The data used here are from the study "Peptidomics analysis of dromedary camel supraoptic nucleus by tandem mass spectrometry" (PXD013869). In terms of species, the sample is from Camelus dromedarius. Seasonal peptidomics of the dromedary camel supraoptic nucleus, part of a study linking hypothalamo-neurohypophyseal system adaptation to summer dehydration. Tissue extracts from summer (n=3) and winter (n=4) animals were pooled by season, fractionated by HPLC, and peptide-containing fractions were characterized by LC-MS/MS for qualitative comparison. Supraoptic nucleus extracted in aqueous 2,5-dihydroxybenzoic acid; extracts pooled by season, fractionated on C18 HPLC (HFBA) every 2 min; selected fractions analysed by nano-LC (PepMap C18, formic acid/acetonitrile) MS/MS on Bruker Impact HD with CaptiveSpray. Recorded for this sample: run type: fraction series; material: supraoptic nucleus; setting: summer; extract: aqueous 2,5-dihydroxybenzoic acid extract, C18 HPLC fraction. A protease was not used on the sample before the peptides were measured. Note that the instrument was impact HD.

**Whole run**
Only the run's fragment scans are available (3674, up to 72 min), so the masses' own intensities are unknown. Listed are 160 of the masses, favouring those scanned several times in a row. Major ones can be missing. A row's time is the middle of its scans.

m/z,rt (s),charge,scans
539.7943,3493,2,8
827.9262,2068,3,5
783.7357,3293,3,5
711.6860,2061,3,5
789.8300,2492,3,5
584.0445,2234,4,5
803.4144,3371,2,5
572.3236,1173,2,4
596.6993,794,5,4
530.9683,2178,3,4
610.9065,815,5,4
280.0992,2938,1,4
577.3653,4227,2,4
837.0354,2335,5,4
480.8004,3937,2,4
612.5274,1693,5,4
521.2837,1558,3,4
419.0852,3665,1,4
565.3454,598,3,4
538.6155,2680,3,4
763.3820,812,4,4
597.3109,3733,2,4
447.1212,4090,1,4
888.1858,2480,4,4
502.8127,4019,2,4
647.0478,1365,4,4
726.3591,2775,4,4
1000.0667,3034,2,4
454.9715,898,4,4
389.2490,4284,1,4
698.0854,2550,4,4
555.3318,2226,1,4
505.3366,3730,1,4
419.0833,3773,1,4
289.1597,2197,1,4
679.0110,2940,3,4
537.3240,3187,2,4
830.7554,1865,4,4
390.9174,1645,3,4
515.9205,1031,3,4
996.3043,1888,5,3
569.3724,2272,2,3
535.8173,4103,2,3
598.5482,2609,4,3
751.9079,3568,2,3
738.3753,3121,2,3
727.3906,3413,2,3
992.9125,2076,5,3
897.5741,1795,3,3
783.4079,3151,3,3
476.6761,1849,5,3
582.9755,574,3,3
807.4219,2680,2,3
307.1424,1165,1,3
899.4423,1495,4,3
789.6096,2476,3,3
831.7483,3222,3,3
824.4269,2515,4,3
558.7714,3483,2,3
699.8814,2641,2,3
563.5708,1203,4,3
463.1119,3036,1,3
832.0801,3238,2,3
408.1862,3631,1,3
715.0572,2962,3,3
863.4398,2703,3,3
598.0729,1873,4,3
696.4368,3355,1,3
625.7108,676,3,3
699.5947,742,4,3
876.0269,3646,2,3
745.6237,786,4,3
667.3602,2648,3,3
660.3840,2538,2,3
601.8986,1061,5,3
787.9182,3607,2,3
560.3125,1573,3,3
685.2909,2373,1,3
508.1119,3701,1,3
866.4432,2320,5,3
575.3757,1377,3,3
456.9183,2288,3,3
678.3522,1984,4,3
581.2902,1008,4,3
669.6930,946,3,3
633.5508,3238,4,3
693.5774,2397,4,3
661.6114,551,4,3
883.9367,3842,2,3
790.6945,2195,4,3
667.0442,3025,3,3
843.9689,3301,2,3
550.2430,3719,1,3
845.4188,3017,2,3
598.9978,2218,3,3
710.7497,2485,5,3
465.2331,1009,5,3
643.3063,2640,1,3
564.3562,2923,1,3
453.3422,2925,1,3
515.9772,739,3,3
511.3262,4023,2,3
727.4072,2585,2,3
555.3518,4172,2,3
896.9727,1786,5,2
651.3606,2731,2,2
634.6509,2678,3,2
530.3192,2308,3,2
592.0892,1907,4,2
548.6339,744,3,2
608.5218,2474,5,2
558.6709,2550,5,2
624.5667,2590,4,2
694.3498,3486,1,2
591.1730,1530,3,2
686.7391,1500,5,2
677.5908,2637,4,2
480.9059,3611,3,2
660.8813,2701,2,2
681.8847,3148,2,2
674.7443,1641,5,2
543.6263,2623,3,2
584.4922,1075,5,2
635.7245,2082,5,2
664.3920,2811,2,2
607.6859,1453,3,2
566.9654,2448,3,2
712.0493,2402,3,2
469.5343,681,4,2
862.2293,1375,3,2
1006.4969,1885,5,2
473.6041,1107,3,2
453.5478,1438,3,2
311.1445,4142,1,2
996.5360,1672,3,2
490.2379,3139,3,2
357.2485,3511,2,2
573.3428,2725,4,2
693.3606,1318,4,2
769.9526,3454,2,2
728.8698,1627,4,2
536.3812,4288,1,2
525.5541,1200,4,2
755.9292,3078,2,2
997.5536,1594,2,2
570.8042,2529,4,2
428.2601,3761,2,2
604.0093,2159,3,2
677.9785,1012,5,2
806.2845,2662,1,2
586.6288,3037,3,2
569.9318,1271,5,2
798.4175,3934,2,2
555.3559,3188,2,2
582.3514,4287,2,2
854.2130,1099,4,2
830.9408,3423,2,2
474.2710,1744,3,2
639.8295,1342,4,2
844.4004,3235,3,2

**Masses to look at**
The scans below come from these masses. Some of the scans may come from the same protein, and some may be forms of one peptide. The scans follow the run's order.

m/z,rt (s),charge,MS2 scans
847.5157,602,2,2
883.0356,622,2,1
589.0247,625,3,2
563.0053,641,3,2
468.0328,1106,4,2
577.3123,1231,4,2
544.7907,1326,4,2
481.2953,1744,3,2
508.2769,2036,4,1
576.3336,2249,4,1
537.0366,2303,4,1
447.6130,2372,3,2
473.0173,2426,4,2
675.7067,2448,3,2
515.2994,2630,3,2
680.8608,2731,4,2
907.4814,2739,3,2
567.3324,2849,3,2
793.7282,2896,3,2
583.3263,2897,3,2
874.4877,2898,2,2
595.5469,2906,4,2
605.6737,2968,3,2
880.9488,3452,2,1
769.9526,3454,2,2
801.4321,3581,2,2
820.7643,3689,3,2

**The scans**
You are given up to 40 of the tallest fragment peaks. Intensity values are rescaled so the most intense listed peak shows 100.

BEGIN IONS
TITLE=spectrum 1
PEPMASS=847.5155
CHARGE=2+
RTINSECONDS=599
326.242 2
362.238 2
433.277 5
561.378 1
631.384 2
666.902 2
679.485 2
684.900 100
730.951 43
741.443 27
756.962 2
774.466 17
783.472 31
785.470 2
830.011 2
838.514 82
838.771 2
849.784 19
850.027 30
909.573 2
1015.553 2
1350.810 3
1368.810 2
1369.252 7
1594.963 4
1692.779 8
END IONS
What each peak is: 362.238 -> y3; 433.277 -> y4; 1015.553 -> y9; 684.900 -> y12++; 741.443 -> y13++; 1594.963 -> y14; 326.242 -> b3; 679.485 -> b6; 909.573 -> b8; 631.384 -> b11++; 666.902 -> b12++; 730.951 -> b13++; 774.466 -> b14++; 838.514 -> prec-H2O++
Best hit: VLLPKKTESHKAKSK
Conf.: 99%

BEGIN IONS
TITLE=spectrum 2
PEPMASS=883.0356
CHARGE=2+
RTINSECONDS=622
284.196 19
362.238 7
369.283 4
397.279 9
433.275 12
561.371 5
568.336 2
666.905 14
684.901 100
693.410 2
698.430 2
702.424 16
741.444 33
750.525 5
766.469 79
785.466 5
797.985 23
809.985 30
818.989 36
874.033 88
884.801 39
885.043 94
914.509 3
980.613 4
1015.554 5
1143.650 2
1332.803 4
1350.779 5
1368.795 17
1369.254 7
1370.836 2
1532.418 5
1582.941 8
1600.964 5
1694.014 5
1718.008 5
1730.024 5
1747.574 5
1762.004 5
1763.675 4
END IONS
Against scan 1, this peptide measures about 71.04 Da heavier. Recurring here: scan 1's y3, y4, y9, y12++ and y13++. Shifted by that mass, divided by the ion's charge: scan 1's b3 to 397.279 (b4 here), b6 to 750.525 (b7 here), b8 to 980.613 (b9 here), b11++ to 666.905 (b12++ here), b12++ to 702.424 (b13++ here).
What each peak is: 362.238 -> y3; 433.275 -> y4; 561.371 -> y5; 698.430 -> y6; 785.466 -> y7; 914.509 -> y8; 1015.554 -> y9; 1143.650 -> y10; 1368.795 -> y12; 684.901 -> y12++; 741.444 -> y13++; 797.985 -> y14++; 1694.014 -> y15; 284.196 -> b3; 397.279 -> b4; 750.525 -> b7; 980.613 -> b9; 1332.803 -> b12; 666.905 -> b12++; 702.424 -> b13++; 766.469 -> b14++; 809.985 -> b15++; 1350.779 -> y12-H2O; 693.410 -> b13-H2O++; 1600.964 -> b15-H2O; 369.283 -> a4; 874.033 -> prec-H2O++
Best hit: AVLLPKKTESHKAKSK
Conf.: 99%

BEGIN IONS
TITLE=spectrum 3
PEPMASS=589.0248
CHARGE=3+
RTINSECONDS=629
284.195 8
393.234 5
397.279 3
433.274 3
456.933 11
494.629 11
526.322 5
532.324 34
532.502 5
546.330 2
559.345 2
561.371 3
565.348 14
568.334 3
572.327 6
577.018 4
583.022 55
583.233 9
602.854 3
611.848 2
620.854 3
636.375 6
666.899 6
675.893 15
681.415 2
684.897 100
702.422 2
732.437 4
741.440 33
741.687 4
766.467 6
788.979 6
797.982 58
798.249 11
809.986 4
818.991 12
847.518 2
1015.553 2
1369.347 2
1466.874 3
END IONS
The same neutral mass as scan 2, in a different charge state and at about the same time. Shared peaks include scan 2's b14++, b15++, y4, y5, y9, y12++, y13++ and y14++.
What each peak is: 433.274 -> y4; 561.371 -> y5; 393.234 -> y7++; 1015.553 -> y9; 572.327 -> y10++; 636.375 -> y11++; 684.897 -> y12++; 741.440 -> y13++; 494.629 -> y13+++; 797.982 -> y14++; 532.324 -> y14+++; 847.518 -> y15++; 565.348 -> y15+++; 284.195 -> b3; 397.279 -> b4; 602.854 -> b11++; 666.899 -> b12++; 702.422 -> b13++; 766.467 -> b14++; 809.986 -> b15++; 675.893 -> y12-H2O++; 732.437 -> y13-H2O++; 788.979 -> y14-H2O++; 583.022 -> prec-H2O+++
Best hit: AVLLPKKTESHKAKSK
Conf.: 99%

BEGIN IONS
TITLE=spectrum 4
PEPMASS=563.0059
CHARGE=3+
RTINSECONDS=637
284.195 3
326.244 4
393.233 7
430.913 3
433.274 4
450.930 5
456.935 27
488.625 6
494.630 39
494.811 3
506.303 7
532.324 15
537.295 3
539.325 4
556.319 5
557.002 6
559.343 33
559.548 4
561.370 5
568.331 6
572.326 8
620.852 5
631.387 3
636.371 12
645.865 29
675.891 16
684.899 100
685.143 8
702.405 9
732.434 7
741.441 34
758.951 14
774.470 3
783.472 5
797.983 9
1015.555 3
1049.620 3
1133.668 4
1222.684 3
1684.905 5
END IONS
What each peak is: 645.865 -> y11++; 702.405 -> y12++; 758.951 -> y13++; 506.303 -> y13+++; 539.325 -> y14+++; 284.195 -> b3; 1049.620 -> b10-H2O; 557.002 -> prec-H2O+++
Best hit: AVLLPKKTESHHKAK
Conf.: 60%

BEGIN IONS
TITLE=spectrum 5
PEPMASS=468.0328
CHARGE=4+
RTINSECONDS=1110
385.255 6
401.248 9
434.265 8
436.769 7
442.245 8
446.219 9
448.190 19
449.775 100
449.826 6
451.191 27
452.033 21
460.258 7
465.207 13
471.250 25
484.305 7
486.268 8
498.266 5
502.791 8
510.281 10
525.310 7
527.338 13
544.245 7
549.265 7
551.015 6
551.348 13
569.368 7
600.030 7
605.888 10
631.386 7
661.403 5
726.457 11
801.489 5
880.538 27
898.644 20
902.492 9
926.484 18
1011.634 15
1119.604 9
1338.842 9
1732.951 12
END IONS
What each peak is: 631.386 -> y5; 801.489 -> y7; 401.248 -> y7++; 449.775 -> y8++; 1011.634 -> y9; 605.888 -> y11++; 1338.842 -> y12; 726.457 -> y13++; 527.338 -> y14+++; 600.030 -> y16+++; 551.015 -> b15+++; 486.268 -> y4-NH3; 880.538 -> y8-H2O; 661.403 -> y12-NH3++; 452.033 -> prec-CH4SO++++; 460.258 -> internal M(+15.99)AKI
Best hit: AM(+15.99)AKIQAKIPGLKRKAE
Conf.: 99%

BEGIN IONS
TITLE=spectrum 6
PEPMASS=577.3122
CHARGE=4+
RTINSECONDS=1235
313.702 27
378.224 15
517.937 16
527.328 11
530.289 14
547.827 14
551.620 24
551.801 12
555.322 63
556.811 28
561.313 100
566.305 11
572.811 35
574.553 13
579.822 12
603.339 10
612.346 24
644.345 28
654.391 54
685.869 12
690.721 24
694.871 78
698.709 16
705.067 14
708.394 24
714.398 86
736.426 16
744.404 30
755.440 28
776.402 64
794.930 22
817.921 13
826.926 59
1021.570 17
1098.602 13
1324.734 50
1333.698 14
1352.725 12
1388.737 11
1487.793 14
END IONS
What each peak is: 579.822 -> y10++; 644.345 -> y11++; 1388.737 -> y12; 694.871 -> y12++; 776.402 -> y13++; 517.937 -> y13+++; 826.926 -> y14++; 551.620 -> y14+++; 555.322 -> b5; 654.391 -> b6; 755.440 -> b7; 378.224 -> b7++; 690.721 -> b18+++; 714.398 -> b19+++; 547.827 -> y10-CH4SO++; 612.346 -> y11-CH4SO++; 1324.734 -> y12-CH4SO; 685.869 -> y12-H2O++; 1487.793 -> y13-CH4SO; 744.404 -> y13-CH4SO++; 794.930 -> y14-CH4SO++; 817.921 -> y14-H2O++; 527.328 -> a5; 561.313 -> prec-CH4SO++++; 572.811 -> prec-H2O++++
Best hit: VIRDAVTYTEHAKRKTVTAM(+15.99)
Conf.: 98%

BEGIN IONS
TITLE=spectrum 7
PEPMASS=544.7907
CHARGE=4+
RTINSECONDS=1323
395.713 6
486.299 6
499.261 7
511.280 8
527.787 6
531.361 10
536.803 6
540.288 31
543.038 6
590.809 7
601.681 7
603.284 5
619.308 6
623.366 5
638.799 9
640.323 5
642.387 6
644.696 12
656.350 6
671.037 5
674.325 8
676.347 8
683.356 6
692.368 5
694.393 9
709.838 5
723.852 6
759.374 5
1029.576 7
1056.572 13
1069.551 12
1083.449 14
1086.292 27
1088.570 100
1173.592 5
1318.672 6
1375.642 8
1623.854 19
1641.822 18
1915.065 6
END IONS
What each peak is: 531.361 -> y5; 486.299 -> y10++; 601.681 -> y17+++; 644.696 -> y18+++; 603.284 -> b10++; 638.799 -> b11++; 1375.642 -> b12; 723.852 -> b13++; 759.374 -> b14++; 642.387 -> y6-NH3; 1915.065 -> y18-NH3; 540.288 -> prec-H2O++++; 1088.570 -> prec++
Best hit: DEETVRKAM(+15.99)EAVAAQGKAKK
Conf.: 90%

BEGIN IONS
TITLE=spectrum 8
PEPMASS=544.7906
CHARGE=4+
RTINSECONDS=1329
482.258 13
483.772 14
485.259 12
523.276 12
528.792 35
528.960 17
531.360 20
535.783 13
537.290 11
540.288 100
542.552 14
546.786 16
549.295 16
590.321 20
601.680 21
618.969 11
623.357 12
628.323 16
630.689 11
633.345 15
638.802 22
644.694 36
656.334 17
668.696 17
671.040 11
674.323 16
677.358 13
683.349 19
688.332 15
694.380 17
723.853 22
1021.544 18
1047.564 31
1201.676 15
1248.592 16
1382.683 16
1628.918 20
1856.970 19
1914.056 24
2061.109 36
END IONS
Same precursor as scan 7 and at about the same time. The peaks in common include scan 7's b11++, b13++, y5, y17+++ and y18+++.
What each peak is: 531.360 -> y5; 601.680 -> y17+++; 644.694 -> y18+++; 483.772 -> y18++++; 2061.109 -> y19; 638.802 -> b11++; 688.332 -> b12++; 723.853 -> b13++; 677.358 -> b19+++; 1914.056 -> y18-H2O; 528.792 -> prec-CH4SO++++; 540.288 -> prec-H2O++++
Best hit: DEETVRKAM(+15.99)EAVAAQGKAKK
Conf.: 90%

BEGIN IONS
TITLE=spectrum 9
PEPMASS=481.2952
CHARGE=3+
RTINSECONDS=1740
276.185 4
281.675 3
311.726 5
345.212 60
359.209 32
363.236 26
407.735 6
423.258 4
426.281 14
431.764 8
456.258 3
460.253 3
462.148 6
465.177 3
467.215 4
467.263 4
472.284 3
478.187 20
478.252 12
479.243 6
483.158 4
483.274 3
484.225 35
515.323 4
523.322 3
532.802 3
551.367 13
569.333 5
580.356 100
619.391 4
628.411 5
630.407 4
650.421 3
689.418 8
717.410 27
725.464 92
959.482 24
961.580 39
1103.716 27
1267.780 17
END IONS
What each peak is: 515.323 -> y5; 628.411 -> y6; 725.464 -> y7; 363.236 -> y7++; 431.764 -> y8++; 426.281 -> b4; 580.356 -> b6; 717.410 -> b7; 359.209 -> b7++; 407.735 -> b8++; 1267.780 -> b12; 281.675 -> b6-H2O++; 569.333 -> b11-NH3++; 689.418 -> a7; 551.367 -> internal PIRAL
Best hit: RVIGPGHPIRALVG
Conf.: 90%

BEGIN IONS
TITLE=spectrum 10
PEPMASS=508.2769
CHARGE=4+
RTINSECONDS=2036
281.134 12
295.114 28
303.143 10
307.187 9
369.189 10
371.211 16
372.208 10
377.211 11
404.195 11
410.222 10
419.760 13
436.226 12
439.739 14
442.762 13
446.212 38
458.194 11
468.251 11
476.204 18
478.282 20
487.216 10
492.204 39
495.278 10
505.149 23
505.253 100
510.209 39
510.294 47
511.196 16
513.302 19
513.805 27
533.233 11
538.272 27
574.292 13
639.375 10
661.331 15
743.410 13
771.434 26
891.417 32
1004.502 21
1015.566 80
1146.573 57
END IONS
What each peak is: 303.143 -> y2; 404.195 -> y3; 533.233 -> y4; 661.331 -> y5; 891.417 -> y7; 446.212 -> y7++; 1004.502 -> y8; 538.272 -> y9++; 1146.573 -> y10; 307.187 -> b6++; 771.434 -> b8; 442.762 -> b9++; 478.282 -> b10++; 513.805 -> b11++; 377.211 -> b8-H2O++
Best hit: AKLKGDGTIAAITEKETHF
Conf.: 99%

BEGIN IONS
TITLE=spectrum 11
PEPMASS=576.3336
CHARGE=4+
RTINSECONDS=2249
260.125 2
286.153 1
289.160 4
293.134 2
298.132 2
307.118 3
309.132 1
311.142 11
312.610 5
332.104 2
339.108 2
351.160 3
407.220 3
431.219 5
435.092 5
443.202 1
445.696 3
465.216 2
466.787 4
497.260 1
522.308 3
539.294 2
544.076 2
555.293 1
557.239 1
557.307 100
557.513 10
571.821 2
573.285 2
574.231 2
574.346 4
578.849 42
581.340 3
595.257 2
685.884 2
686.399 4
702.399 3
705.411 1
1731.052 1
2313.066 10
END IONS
What each peak is: 705.411 -> y6; 466.787 -> y8++; 702.399 -> y12++; 1731.052 -> y15; 544.076 -> y19++++; 571.821 -> b10++; 685.884 -> b12++
Best hit: (+42.01)-SLSNKLTLDKLDVKGKRVVM(+15.99)
Conf.: 90%

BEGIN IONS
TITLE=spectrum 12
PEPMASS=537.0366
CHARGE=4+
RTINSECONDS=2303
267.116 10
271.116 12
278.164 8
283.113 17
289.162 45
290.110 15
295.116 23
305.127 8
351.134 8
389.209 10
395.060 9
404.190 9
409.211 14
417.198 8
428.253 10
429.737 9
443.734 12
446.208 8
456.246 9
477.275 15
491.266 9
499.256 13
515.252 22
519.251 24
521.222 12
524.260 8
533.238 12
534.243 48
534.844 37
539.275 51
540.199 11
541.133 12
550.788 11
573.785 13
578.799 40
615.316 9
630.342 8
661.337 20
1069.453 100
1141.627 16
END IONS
Against scan 10, the neutral mass is about 115.04 Da heavier. The peaks in common include that scan's y3, y4, y5 and y7++.
What each peak is: 404.190 -> y3; 533.238 -> y4; 661.337 -> y5; 446.208 -> y7++; 573.785 -> y10++; 630.342 -> y11++; 428.253 -> b4; 443.734 -> b9++; 1141.627 -> b12; 491.266 -> b10-H2O++
Best hit: DAKLKGDGTIAAITEKETHF
Conf.: 90%

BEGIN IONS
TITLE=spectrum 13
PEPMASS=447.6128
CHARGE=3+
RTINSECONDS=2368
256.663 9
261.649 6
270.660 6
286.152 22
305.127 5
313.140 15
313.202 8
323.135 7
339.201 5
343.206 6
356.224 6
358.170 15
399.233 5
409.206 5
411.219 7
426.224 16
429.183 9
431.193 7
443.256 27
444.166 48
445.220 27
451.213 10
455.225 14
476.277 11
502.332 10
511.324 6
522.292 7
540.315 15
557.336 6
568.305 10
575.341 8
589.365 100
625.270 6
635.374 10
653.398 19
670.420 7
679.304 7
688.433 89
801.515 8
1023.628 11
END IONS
What each peak is: 502.332 -> y4; 589.365 -> y5; 688.433 -> y6; 801.515 -> y7; 356.224 -> b3; 443.256 -> b4; 540.315 -> b5; 270.660 -> b5++; 653.398 -> b6; 670.420 -> y6-H2O; 339.201 -> b3-NH3; 343.206 -> internal VSR
Best hit: LKNSPLVSRLTL
Conf.: 99%

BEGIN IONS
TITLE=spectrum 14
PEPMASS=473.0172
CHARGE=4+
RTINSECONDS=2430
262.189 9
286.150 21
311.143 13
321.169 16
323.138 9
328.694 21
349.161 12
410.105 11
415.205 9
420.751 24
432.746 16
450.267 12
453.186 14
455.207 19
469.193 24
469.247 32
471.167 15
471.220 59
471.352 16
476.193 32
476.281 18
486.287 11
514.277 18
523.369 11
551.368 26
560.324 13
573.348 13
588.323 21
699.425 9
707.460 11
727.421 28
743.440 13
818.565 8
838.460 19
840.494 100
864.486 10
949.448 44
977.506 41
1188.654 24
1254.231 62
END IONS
What each peak is: 743.440 -> y7; 840.494 -> y8; 420.751 -> y8++; 1188.654 -> y12; 588.323 -> b5; 286.150 -> b5-NH3++; 838.460 -> b8-NH3; 349.161 -> internal GPGH; 551.368 -> internal PIRAL
Best hit: GQFRVIGPGHPIRALVGD
Conf.: 60%

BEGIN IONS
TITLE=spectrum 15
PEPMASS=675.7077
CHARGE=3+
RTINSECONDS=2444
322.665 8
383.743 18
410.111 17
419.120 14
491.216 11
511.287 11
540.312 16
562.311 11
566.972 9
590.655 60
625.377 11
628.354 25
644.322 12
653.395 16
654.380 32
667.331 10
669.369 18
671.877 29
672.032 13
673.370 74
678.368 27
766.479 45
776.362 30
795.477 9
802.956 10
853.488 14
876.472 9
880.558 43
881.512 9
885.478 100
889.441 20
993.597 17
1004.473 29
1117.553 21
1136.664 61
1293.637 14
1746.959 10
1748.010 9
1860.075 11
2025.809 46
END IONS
What each peak is: 491.216 -> y4; 776.362 -> y6; 889.441 -> y7; 1004.473 -> y8; 1117.553 -> y9; 885.478 -> y15++; 590.655 -> y15+++; 795.477 -> b8; 1136.664 -> b11; 625.377 -> b12++; 1746.959 -> b16; 1860.075 -> b17; 876.472 -> y15-H2O++; 540.312 -> internal PKDKA; 653.395 -> internal PKDKAI
Best hit: AAIPKDKAILDIERPDLM(+15.99)
Conf.: 99%

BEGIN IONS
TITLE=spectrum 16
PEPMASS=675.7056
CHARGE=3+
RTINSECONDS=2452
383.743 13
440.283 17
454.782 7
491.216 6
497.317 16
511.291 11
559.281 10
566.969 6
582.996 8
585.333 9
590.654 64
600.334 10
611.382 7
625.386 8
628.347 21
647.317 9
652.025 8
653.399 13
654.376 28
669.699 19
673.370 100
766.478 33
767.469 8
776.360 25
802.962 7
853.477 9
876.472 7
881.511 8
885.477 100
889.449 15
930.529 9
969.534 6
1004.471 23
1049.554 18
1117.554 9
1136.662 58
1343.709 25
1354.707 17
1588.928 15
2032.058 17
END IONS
Same precursor as scan 15 and at about the same time. Shared peaks include that scan's b11, y4, y6, y7, y8, y9, y15++ and y15+++.
What each peak is: 491.216 -> y4; 647.317 -> y5; 776.360 -> y6; 889.449 -> y7; 1004.471 -> y8; 1117.554 -> y9; 559.281 -> y9++; 885.477 -> y15++; 590.654 -> y15+++; 628.347 -> y16+++; 652.025 -> y17+++; 454.782 -> b9++; 1136.662 -> b11; 930.529 -> b17++; 853.477 -> y15-CH4SO++; 876.472 -> y15-H2O++; 654.376 -> prec-CH4SO+++; 669.699 -> prec-H2O+++; 653.399 -> internal PKDKAI
Best hit: AAIPKDKAILDIERPDLM(+15.99)
Conf.: 90%

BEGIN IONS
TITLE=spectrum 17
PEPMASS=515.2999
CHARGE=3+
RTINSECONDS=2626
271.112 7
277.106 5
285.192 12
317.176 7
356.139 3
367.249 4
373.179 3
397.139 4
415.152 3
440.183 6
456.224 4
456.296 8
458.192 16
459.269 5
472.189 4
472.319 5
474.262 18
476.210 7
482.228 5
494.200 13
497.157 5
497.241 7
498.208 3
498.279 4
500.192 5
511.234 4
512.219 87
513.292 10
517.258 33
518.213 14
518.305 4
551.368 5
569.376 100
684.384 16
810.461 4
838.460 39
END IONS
What each peak is: 472.319 -> y4; 569.376 -> y5; 285.192 -> y5++; 459.269 -> y9++; 684.384 -> b6; 838.460 -> b8; 810.461 -> a8
Best hit: (-17.03)-QFRVIGPGHPIRAL
Conf.: 90%

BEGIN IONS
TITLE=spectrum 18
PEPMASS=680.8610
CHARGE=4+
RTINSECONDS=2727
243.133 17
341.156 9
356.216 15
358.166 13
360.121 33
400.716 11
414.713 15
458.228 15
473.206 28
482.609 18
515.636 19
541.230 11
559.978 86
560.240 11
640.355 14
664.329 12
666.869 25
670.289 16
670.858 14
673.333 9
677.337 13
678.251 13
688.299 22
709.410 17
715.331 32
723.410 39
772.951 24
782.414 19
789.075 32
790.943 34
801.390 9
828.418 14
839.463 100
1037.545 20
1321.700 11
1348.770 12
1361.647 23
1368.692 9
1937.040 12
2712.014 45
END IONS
What each peak is: 790.943 -> y14++; 839.463 -> y15++; 559.978 -> y15+++; 789.075 -> y21+++; 243.133 -> b2; 356.216 -> b3; 715.331 -> b6; 828.418 -> b7; 782.414 -> y14-NH3++; 360.121 -> internal PM(+15.99)D; 473.206 -> internal IPM(+15.99)D; 560.240 -> internal PM(+15.99)DLS; 688.299 -> internal PM(+15.99)DLSQ
Best hit: IEIPM(+15.99)DLSQPPTITKQSVKDHIVD
Conf.: 90%

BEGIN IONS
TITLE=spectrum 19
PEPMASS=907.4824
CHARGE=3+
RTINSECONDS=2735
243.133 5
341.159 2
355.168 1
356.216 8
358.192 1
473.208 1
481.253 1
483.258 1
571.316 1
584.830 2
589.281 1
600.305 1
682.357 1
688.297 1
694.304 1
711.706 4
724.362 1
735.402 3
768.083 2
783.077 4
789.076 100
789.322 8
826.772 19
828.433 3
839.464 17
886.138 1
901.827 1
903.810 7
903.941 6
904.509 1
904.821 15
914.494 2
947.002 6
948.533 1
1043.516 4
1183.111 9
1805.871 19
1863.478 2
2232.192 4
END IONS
Same neutral mass as scan 18, in a different charge state and at about the same time. Recurring here: that scan's b2, b3, b7, y15++ and y21+++.
What each peak is: 483.258 -> y4; 584.830 -> y10++; 839.464 -> y15++; 947.002 -> y17++; 1183.111 -> y21++; 789.076 -> y21+++; 826.772 -> y22+++; 243.133 -> b2; 356.216 -> b3; 600.305 -> b5; 828.433 -> b7; 1043.516 -> b9; 473.208 -> internal IPM(+15.99)D; 688.297 -> internal PM(+15.99)DLSQ
Best hit: IEIPM(+15.99)DLSQPPTITKQSVKDHIVD
Conf.: 90%

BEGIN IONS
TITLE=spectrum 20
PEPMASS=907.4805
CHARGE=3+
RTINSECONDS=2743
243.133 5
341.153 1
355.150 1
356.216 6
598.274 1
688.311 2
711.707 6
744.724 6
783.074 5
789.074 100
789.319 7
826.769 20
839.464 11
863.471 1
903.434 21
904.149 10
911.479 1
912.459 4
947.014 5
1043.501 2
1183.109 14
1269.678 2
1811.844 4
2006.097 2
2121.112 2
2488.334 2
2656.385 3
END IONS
The same neutral mass as scan 18, at another charge and at about the same time. Recurring here: scan 18's b2, b3, y15++ and y21+++.
What each peak is: 598.274 -> y5; 1269.678 -> y11; 839.464 -> y15++; 947.014 -> y17++; 2006.097 -> y18; 2121.112 -> y19; 1183.109 -> y21++; 789.074 -> y21+++; 826.769 -> y22+++; 243.133 -> b2; 356.216 -> b3; 1043.501 -> b9; 2488.334 -> b22
Best hit: IEIPM(+15.99)DLSQPPTITKQSVKDHIVD
Conf.: 90%

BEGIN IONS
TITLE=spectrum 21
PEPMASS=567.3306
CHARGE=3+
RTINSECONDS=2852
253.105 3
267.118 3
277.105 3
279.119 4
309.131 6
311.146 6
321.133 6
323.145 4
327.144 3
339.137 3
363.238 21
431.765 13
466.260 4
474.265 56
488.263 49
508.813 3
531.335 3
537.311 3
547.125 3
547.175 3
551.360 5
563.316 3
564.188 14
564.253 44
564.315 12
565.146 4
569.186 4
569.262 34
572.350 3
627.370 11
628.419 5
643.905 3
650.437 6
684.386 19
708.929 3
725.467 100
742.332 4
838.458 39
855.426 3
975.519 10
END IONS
Against scan 17, this peptide measures about 156.09 Da heavier. Recurring here: that scan's b6 and b8. Shifted by that mass, divided by the ion's charge: that scan's y4 to 628.419 (y6 here), y5 to 725.467 (y7 here), y5++ to 363.238 (y7++ here), y9++ to 537.311 (y11++ here).
What each peak is: 628.419 -> y6; 725.467 -> y7; 363.238 -> y7++; 431.765 -> y8++; 508.813 -> y10++; 537.311 -> y11++; 627.370 -> b5; 684.386 -> b6; 838.458 -> b8; 975.519 -> b9; 488.263 -> b9++; 650.437 -> internal PIRALV
Best hit: (-17.03)-QFRVIGPGHPIRALVG
Conf.: 90%

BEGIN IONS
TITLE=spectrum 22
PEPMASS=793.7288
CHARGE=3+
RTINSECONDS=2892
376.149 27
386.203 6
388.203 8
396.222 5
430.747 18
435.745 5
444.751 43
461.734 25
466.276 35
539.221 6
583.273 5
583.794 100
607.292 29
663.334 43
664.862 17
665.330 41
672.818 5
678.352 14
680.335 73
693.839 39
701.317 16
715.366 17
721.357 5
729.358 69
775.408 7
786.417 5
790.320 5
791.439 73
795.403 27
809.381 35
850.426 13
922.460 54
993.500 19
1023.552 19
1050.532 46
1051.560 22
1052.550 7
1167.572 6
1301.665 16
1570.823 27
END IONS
What each peak is: 583.273 -> y5; 680.335 -> y6; 809.381 -> y7; 922.460 -> y8; 461.734 -> y8++; 993.500 -> y9; 1050.532 -> y10; 607.292 -> y11++; 466.276 -> b4; 678.352 -> b6; 791.439 -> b7; 396.222 -> b7++; 444.751 -> b8++; 1051.560 -> b9; 583.794 -> b10++; 665.330 -> b11++; 693.839 -> b12++; 729.358 -> b13++; 850.426 -> b15++; 435.745 -> b8-H2O++; 376.149 -> internal PYD; 701.317 -> internal PDLPYD
Best hit: KHSLPDLPYDYGALEPHINAE
Conf.: 99%

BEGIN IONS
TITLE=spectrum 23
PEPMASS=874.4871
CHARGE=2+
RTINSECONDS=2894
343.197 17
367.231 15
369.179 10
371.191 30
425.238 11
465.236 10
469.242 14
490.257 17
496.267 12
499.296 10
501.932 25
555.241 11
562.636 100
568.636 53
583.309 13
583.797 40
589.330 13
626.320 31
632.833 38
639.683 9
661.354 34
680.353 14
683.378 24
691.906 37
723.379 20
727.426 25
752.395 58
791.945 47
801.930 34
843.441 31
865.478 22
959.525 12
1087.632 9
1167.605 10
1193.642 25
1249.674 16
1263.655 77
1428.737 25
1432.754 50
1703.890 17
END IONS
What each peak is: 465.236 -> y4; 661.354 -> y6; 1249.674 -> y11; 371.191 -> b4; 499.296 -> b5; 959.525 -> b9; 1087.632 -> b10; 691.906 -> b13++; 727.426 -> b14++; 791.945 -> b15++; 343.197 -> a4; 865.478 -> prec-H2O++
Best hit: EAGLKPYSLKPVVAEF
Conf.: 99%

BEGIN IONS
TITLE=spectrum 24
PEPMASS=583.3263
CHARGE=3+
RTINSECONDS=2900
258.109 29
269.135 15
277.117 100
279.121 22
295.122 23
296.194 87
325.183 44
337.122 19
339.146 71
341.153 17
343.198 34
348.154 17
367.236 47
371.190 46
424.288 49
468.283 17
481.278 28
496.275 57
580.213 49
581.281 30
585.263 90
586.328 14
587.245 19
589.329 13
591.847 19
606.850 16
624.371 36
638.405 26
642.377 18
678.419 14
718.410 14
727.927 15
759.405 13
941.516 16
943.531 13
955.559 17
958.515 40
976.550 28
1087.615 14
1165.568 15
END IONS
What each peak is: 258.109 -> b3; 371.190 -> b4; 759.405 -> b7; 1087.615 -> b10; 642.377 -> b12++; 277.117 -> y2-H2O; 348.154 -> y3-H2O; 481.278 -> b5-H2O; 941.516 -> b9-H2O; 343.198 -> a4; 367.236 -> internal PVVA; 496.275 -> internal PVVAE
Best hit: EAGLKPYSLKPVVAEF
Conf.: 90%

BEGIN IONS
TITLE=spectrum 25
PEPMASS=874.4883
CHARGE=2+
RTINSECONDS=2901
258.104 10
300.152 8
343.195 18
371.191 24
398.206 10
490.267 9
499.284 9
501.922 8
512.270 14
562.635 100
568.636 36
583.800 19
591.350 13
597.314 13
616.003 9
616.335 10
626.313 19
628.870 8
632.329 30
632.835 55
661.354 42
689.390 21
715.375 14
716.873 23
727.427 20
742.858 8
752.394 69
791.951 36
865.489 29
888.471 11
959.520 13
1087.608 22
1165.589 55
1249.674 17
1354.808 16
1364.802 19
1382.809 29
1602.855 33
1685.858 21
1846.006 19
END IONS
The same precursor as scan 23 and at about the same time. Recurring here: that scan's b4, b5, b9, b10, b14++, b15++, y6 and y11.
What each peak is: 661.354 -> y6; 1249.674 -> y11; 689.390 -> y12++; 258.104 -> b3; 371.191 -> b4; 499.284 -> b5; 959.520 -> b9; 1087.608 -> b10; 1382.809 -> b13; 727.427 -> b14++; 791.951 -> b15++; 616.335 -> y11-H2O++; 1364.802 -> b13-H2O; 343.195 -> a4; 1354.808 -> a13; 865.489 -> prec-H2O++; 300.152 -> internal VAE
Best hit: EAGLKPYSLKPVVAEF
Conf.: 99%

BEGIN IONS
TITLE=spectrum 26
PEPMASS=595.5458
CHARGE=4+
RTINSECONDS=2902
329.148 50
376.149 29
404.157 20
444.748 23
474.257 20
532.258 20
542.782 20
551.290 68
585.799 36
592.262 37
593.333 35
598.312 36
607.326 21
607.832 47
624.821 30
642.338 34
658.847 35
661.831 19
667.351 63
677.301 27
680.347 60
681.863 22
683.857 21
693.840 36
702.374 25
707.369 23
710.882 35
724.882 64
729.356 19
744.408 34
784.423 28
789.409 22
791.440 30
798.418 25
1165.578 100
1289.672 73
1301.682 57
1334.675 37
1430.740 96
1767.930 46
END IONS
Same neutral mass as scan 22, at another charge and at about the same time. Recurring here: that scan's b7, b8++, b12++, b13++ and y6.
What each peak is: 680.347 -> y6; 791.440 -> b7; 444.748 -> b8++; 693.840 -> b12++; 729.356 -> b13++
Best hit: KHSLPDLPYDYGALEPHINAE
Conf.: 90%

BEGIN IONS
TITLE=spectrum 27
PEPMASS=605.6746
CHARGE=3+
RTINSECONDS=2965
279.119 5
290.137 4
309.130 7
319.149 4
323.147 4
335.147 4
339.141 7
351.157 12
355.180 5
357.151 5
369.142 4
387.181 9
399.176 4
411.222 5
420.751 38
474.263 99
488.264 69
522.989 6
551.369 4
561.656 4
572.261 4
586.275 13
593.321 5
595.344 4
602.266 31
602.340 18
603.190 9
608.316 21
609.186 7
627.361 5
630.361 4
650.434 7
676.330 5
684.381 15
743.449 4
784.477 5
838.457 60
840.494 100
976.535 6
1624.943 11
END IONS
Relative to scan 21, the neutral mass is about 115.03 Da heavier. Shared peaks include that scan's b5, b6, b8 and b9++. Moved by the same mass, divided by the ion's charge: scan 21's y6 to 743.449 (y7 here), y7 to 840.494 (y8 here), y7++ to 420.751 (y8++ here).
What each peak is: 290.137 -> y3; 474.263 -> y5; 630.361 -> y6; 743.449 -> y7; 840.494 -> y8; 420.751 -> y8++; 627.361 -> b5; 684.381 -> b6; 838.457 -> b8; 488.264 -> b9++; 593.321 -> b11++; 1624.943 -> b15; 411.222 -> b8-NH3++; 551.369 -> internal PIRAL; 650.434 -> internal PIRALV
Best hit: (-17.03)-QFRVIGPGHPIRALVGD
Conf.: 99%

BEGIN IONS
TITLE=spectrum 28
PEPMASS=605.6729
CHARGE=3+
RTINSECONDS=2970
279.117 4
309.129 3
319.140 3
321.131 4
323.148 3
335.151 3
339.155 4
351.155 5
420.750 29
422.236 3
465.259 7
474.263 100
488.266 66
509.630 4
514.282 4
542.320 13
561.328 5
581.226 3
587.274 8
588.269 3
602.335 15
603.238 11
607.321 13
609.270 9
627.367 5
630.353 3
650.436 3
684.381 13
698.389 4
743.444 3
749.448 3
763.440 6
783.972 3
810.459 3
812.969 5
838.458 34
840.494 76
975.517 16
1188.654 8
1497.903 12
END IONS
Same precursor as scan 27 and at about the same time. The peaks in common include scan 27's b6, b8, b9++, y5, y6, y7, y8 and y8++.
What each peak is: 474.263 -> y5; 630.353 -> y6; 743.444 -> y7; 840.494 -> y8; 420.750 -> y8++; 1188.654 -> y12; 514.282 -> b4; 627.367 -> b5; 684.381 -> b6; 838.458 -> b8; 975.517 -> b9; 488.266 -> b9++; 763.440 -> b14++; 812.969 -> b15++; 698.389 -> b13-NH3++; 810.459 -> a8; 650.436 -> internal PIRALV
Best hit: (-17.03)-QFRVIGPGHPIRALVGD
Conf.: 99%

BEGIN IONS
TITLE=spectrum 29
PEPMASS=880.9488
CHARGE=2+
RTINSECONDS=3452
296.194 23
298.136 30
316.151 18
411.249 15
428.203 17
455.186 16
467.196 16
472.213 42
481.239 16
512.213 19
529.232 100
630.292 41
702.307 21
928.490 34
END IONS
What each peak is: 472.213 -> y4; 529.232 -> y5; 630.292 -> y6; 928.490 -> y9; 316.151 -> b3; 455.186 -> y4-NH3; 512.213 -> y5-NH3; 298.136 -> b3-H2O; 702.307 -> b6-H2O
Best hit: ESVFQELGKLTGPNNQ
Conf.: 90%

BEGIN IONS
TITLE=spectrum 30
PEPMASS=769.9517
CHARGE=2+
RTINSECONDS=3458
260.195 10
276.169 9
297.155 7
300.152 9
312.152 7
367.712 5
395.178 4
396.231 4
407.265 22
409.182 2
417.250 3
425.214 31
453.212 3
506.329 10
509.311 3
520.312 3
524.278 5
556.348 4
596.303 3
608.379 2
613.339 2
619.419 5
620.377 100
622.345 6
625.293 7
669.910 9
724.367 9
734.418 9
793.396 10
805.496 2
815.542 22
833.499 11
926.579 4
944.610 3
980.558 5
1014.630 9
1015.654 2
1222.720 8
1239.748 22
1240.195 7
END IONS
What each peak is: 260.195 -> y2; 407.265 -> y3; 506.329 -> y4; 619.419 -> y5; 815.542 -> y7; 1014.630 -> y9; 1239.748 -> y11; 620.377 -> y11++; 669.910 -> y12++; 734.418 -> y13++; 300.152 -> b3; 596.303 -> b6; 724.367 -> b7; 926.579 -> y8-NH3; 1222.720 -> y11-NH3; 276.169 -> internal FK; 297.155 -> internal PQA; 425.214 -> internal PQAQ; 556.348 -> internal PVLVF
Best hit: AEVPQAQPVLVFKL
Conf.: 99%

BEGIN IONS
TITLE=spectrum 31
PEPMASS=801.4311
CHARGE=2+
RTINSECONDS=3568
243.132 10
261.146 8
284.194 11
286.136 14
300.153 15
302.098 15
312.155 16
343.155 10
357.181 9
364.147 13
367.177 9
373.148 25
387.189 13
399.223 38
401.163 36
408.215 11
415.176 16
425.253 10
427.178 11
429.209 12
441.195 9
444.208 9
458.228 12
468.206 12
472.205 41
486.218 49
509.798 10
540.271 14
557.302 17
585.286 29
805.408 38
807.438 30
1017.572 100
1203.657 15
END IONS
What each peak is: 261.146 -> y2; 408.215 -> y3; 807.438 -> y7; 1017.572 -> y9; 1203.657 -> y11; 284.194 -> b3; 399.223 -> b4; 585.286 -> b6; 243.132 -> y2-H2O; 302.098 -> internal DGE
Best hit: IAVDGEPLGRVSFEL
Conf.: 90%

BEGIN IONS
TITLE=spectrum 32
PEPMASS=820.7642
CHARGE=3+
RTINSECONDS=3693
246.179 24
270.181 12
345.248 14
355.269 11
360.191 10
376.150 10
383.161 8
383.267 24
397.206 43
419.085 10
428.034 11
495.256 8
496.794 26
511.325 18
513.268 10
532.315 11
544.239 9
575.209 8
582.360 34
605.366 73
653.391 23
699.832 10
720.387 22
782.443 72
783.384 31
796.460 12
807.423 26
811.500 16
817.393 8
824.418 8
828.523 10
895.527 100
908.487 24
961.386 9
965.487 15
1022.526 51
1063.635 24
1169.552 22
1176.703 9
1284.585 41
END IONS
What each peak is: 246.179 -> y2; 345.248 -> y3; 605.366 -> y5; 720.387 -> y6; 807.423 -> y7; 908.487 -> y8; 965.487 -> y9; 1022.526 -> y10; 1169.552 -> y11; 1284.585 -> y12; 783.384 -> y15++; 270.181 -> b3; 383.267 -> b4; 511.325 -> b5; 582.360 -> b6; 653.391 -> b7; 782.443 -> b8; 895.527 -> b9; 1063.635 -> b11; 1176.703 -> b12; 355.269 -> a4; 360.191 -> internal PYV; 376.150 -> internal DPY; 397.206 -> internal PALD
Best hit: VGIIQAAELPALDM(+15.99)GGTSDPYVKV
Conf.: 99%

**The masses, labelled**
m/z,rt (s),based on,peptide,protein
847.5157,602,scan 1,VLLPKKTESHKAKSK,a variant or close relative of Histone H4 (A0A5N4CQI7)
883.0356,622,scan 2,AVLLPKKTESHKAKSK,a variant or close relative of Histone H4 (A0A5N4CQI7)
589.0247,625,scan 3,AVLLPKKTESHKAKSK,a variant or close relative of Histone H4 (A0A5N4CQI7)
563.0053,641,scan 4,AVLLPKKTESHHKAK (uncertain),"Histone H4 (A0A5N4CQI7), if the peptide is right"
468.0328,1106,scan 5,AM(+15.99)AKIQAKIPGLKRKAE,Reticulon (A0A5N4D8B8)
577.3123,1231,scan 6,VIRDAVTYTEHAKRKTVTAM(+15.99),Histone H4 (A0A5N4CQI7)
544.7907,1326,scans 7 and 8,DEETVRKAM(+15.99)EAVAAQGKAKK,Phosphoglycerate mutase (A0A5N4DKB4)
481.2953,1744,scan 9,RVIGPGHPIRALVG,Myelin-oligodendrocyte glycoprotein (A0A5N4CT17)
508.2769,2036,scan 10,AKLKGDGTIAAITEKETHF,Sodium-and chloride-dependent GABA transporter 3 (A0A5N4D029)
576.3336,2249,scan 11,(+42.01)-SLSNKLTLDKLDVKGKRVVM(+15.99),Phosphoglycerate kinase (A0A5N4C286)
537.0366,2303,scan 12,DAKLKGDGTIAAITEKETHF,Sodium-and chloride-dependent GABA transporter 3 (A0A5N4D029)
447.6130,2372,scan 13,LKNSPLVSRLTL,Malate dehydrogenase (A0A5N4CXG3)
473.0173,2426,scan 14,GQFRVIGPGHPIRALVGD (uncertain),"Myelin-oligodendrocyte glycoprotein (A0A5N4CT17), if the peptide is right"
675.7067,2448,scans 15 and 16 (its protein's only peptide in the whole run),AAIPKDKAILDIERPDLM(+15.99),Dematin (rests on one peptide)
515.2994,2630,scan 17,(-17.03)-QFRVIGPGHPIRAL,Myelin-oligodendrocyte glycoprotein (A0A5N4CT17)
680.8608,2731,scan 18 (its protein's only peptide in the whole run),IEIPM(+15.99)DLSQPPTITKQSVKDHIVD,Neurofascin (A0A5N4CIX7) (rests on one peptide)
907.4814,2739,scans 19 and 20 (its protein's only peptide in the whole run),IEIPM(+15.99)DLSQPPTITKQSVKDHIVD,Neurofascin (A0A5N4CIX7) (rests on one peptide)
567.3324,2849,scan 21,(-17.03)-QFRVIGPGHPIRALVG,Myelin-oligodendrocyte glycoprotein (A0A5N4CT17)
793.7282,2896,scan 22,KHSLPDLPYDYGALEPHINAE,MnSOD
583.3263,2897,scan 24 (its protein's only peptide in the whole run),EAGLKPYSLKPVVAEF,Serotransferrin (A0A5N4EKQ6) (rests on one peptide)
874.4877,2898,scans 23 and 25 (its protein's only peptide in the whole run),EAGLKPYSLKPVVAEF,Serotransferrin (A0A5N4EKQ6) (rests on one peptide)
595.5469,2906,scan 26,KHSLPDLPYDYGALEPHINAE,MnSOD
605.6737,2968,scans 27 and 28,(-17.03)-QFRVIGPGHPIRALVGD,Myelin-oligodendrocyte glycoprotein (A0A5N4CT17)
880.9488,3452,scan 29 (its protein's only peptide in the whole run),ESVFQELGKLTGPNNQ,Secretogranin-2 (A0A5N4E709) (rests on one peptide)
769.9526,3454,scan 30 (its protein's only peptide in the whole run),AEVPQAQPVLVFKL,aspartate transaminase (A0A5N4DI83) (rests on one peptide)
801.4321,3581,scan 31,IAVDGEPLGRVSFEL,Peptidyl-prolyl cis-trans isomerase (A0A5N4DYG4)
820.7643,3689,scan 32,VGIIQAAELPALDM(+15.99)GGTSDPYVKV,Synaptotagmin (A0A5N4DHA9)

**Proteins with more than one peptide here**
- Scans 1, 2, 3 and 6: 3 peptides of Histone H4 (Cadr_000022263, A0A5N4CQI7) or of its close relatives. Scan 4 may belong here too.
- Scans 9, 17, 21, 27 and 28: 4 peptides of Myelin-oligodendrocyte glycoprotein (Cadr_000022171, A0A5N4CT17). These scans cover residues 56-72 of its 363 residues. Scan 14 may belong here too.
- Scans 10 and 12: 2 peptides of Sodium-and chloride-dependent GABA transporter 3 (Cadr_000020681, A0A5N4D029). These scans cover residues 164-183 of its 183 residues.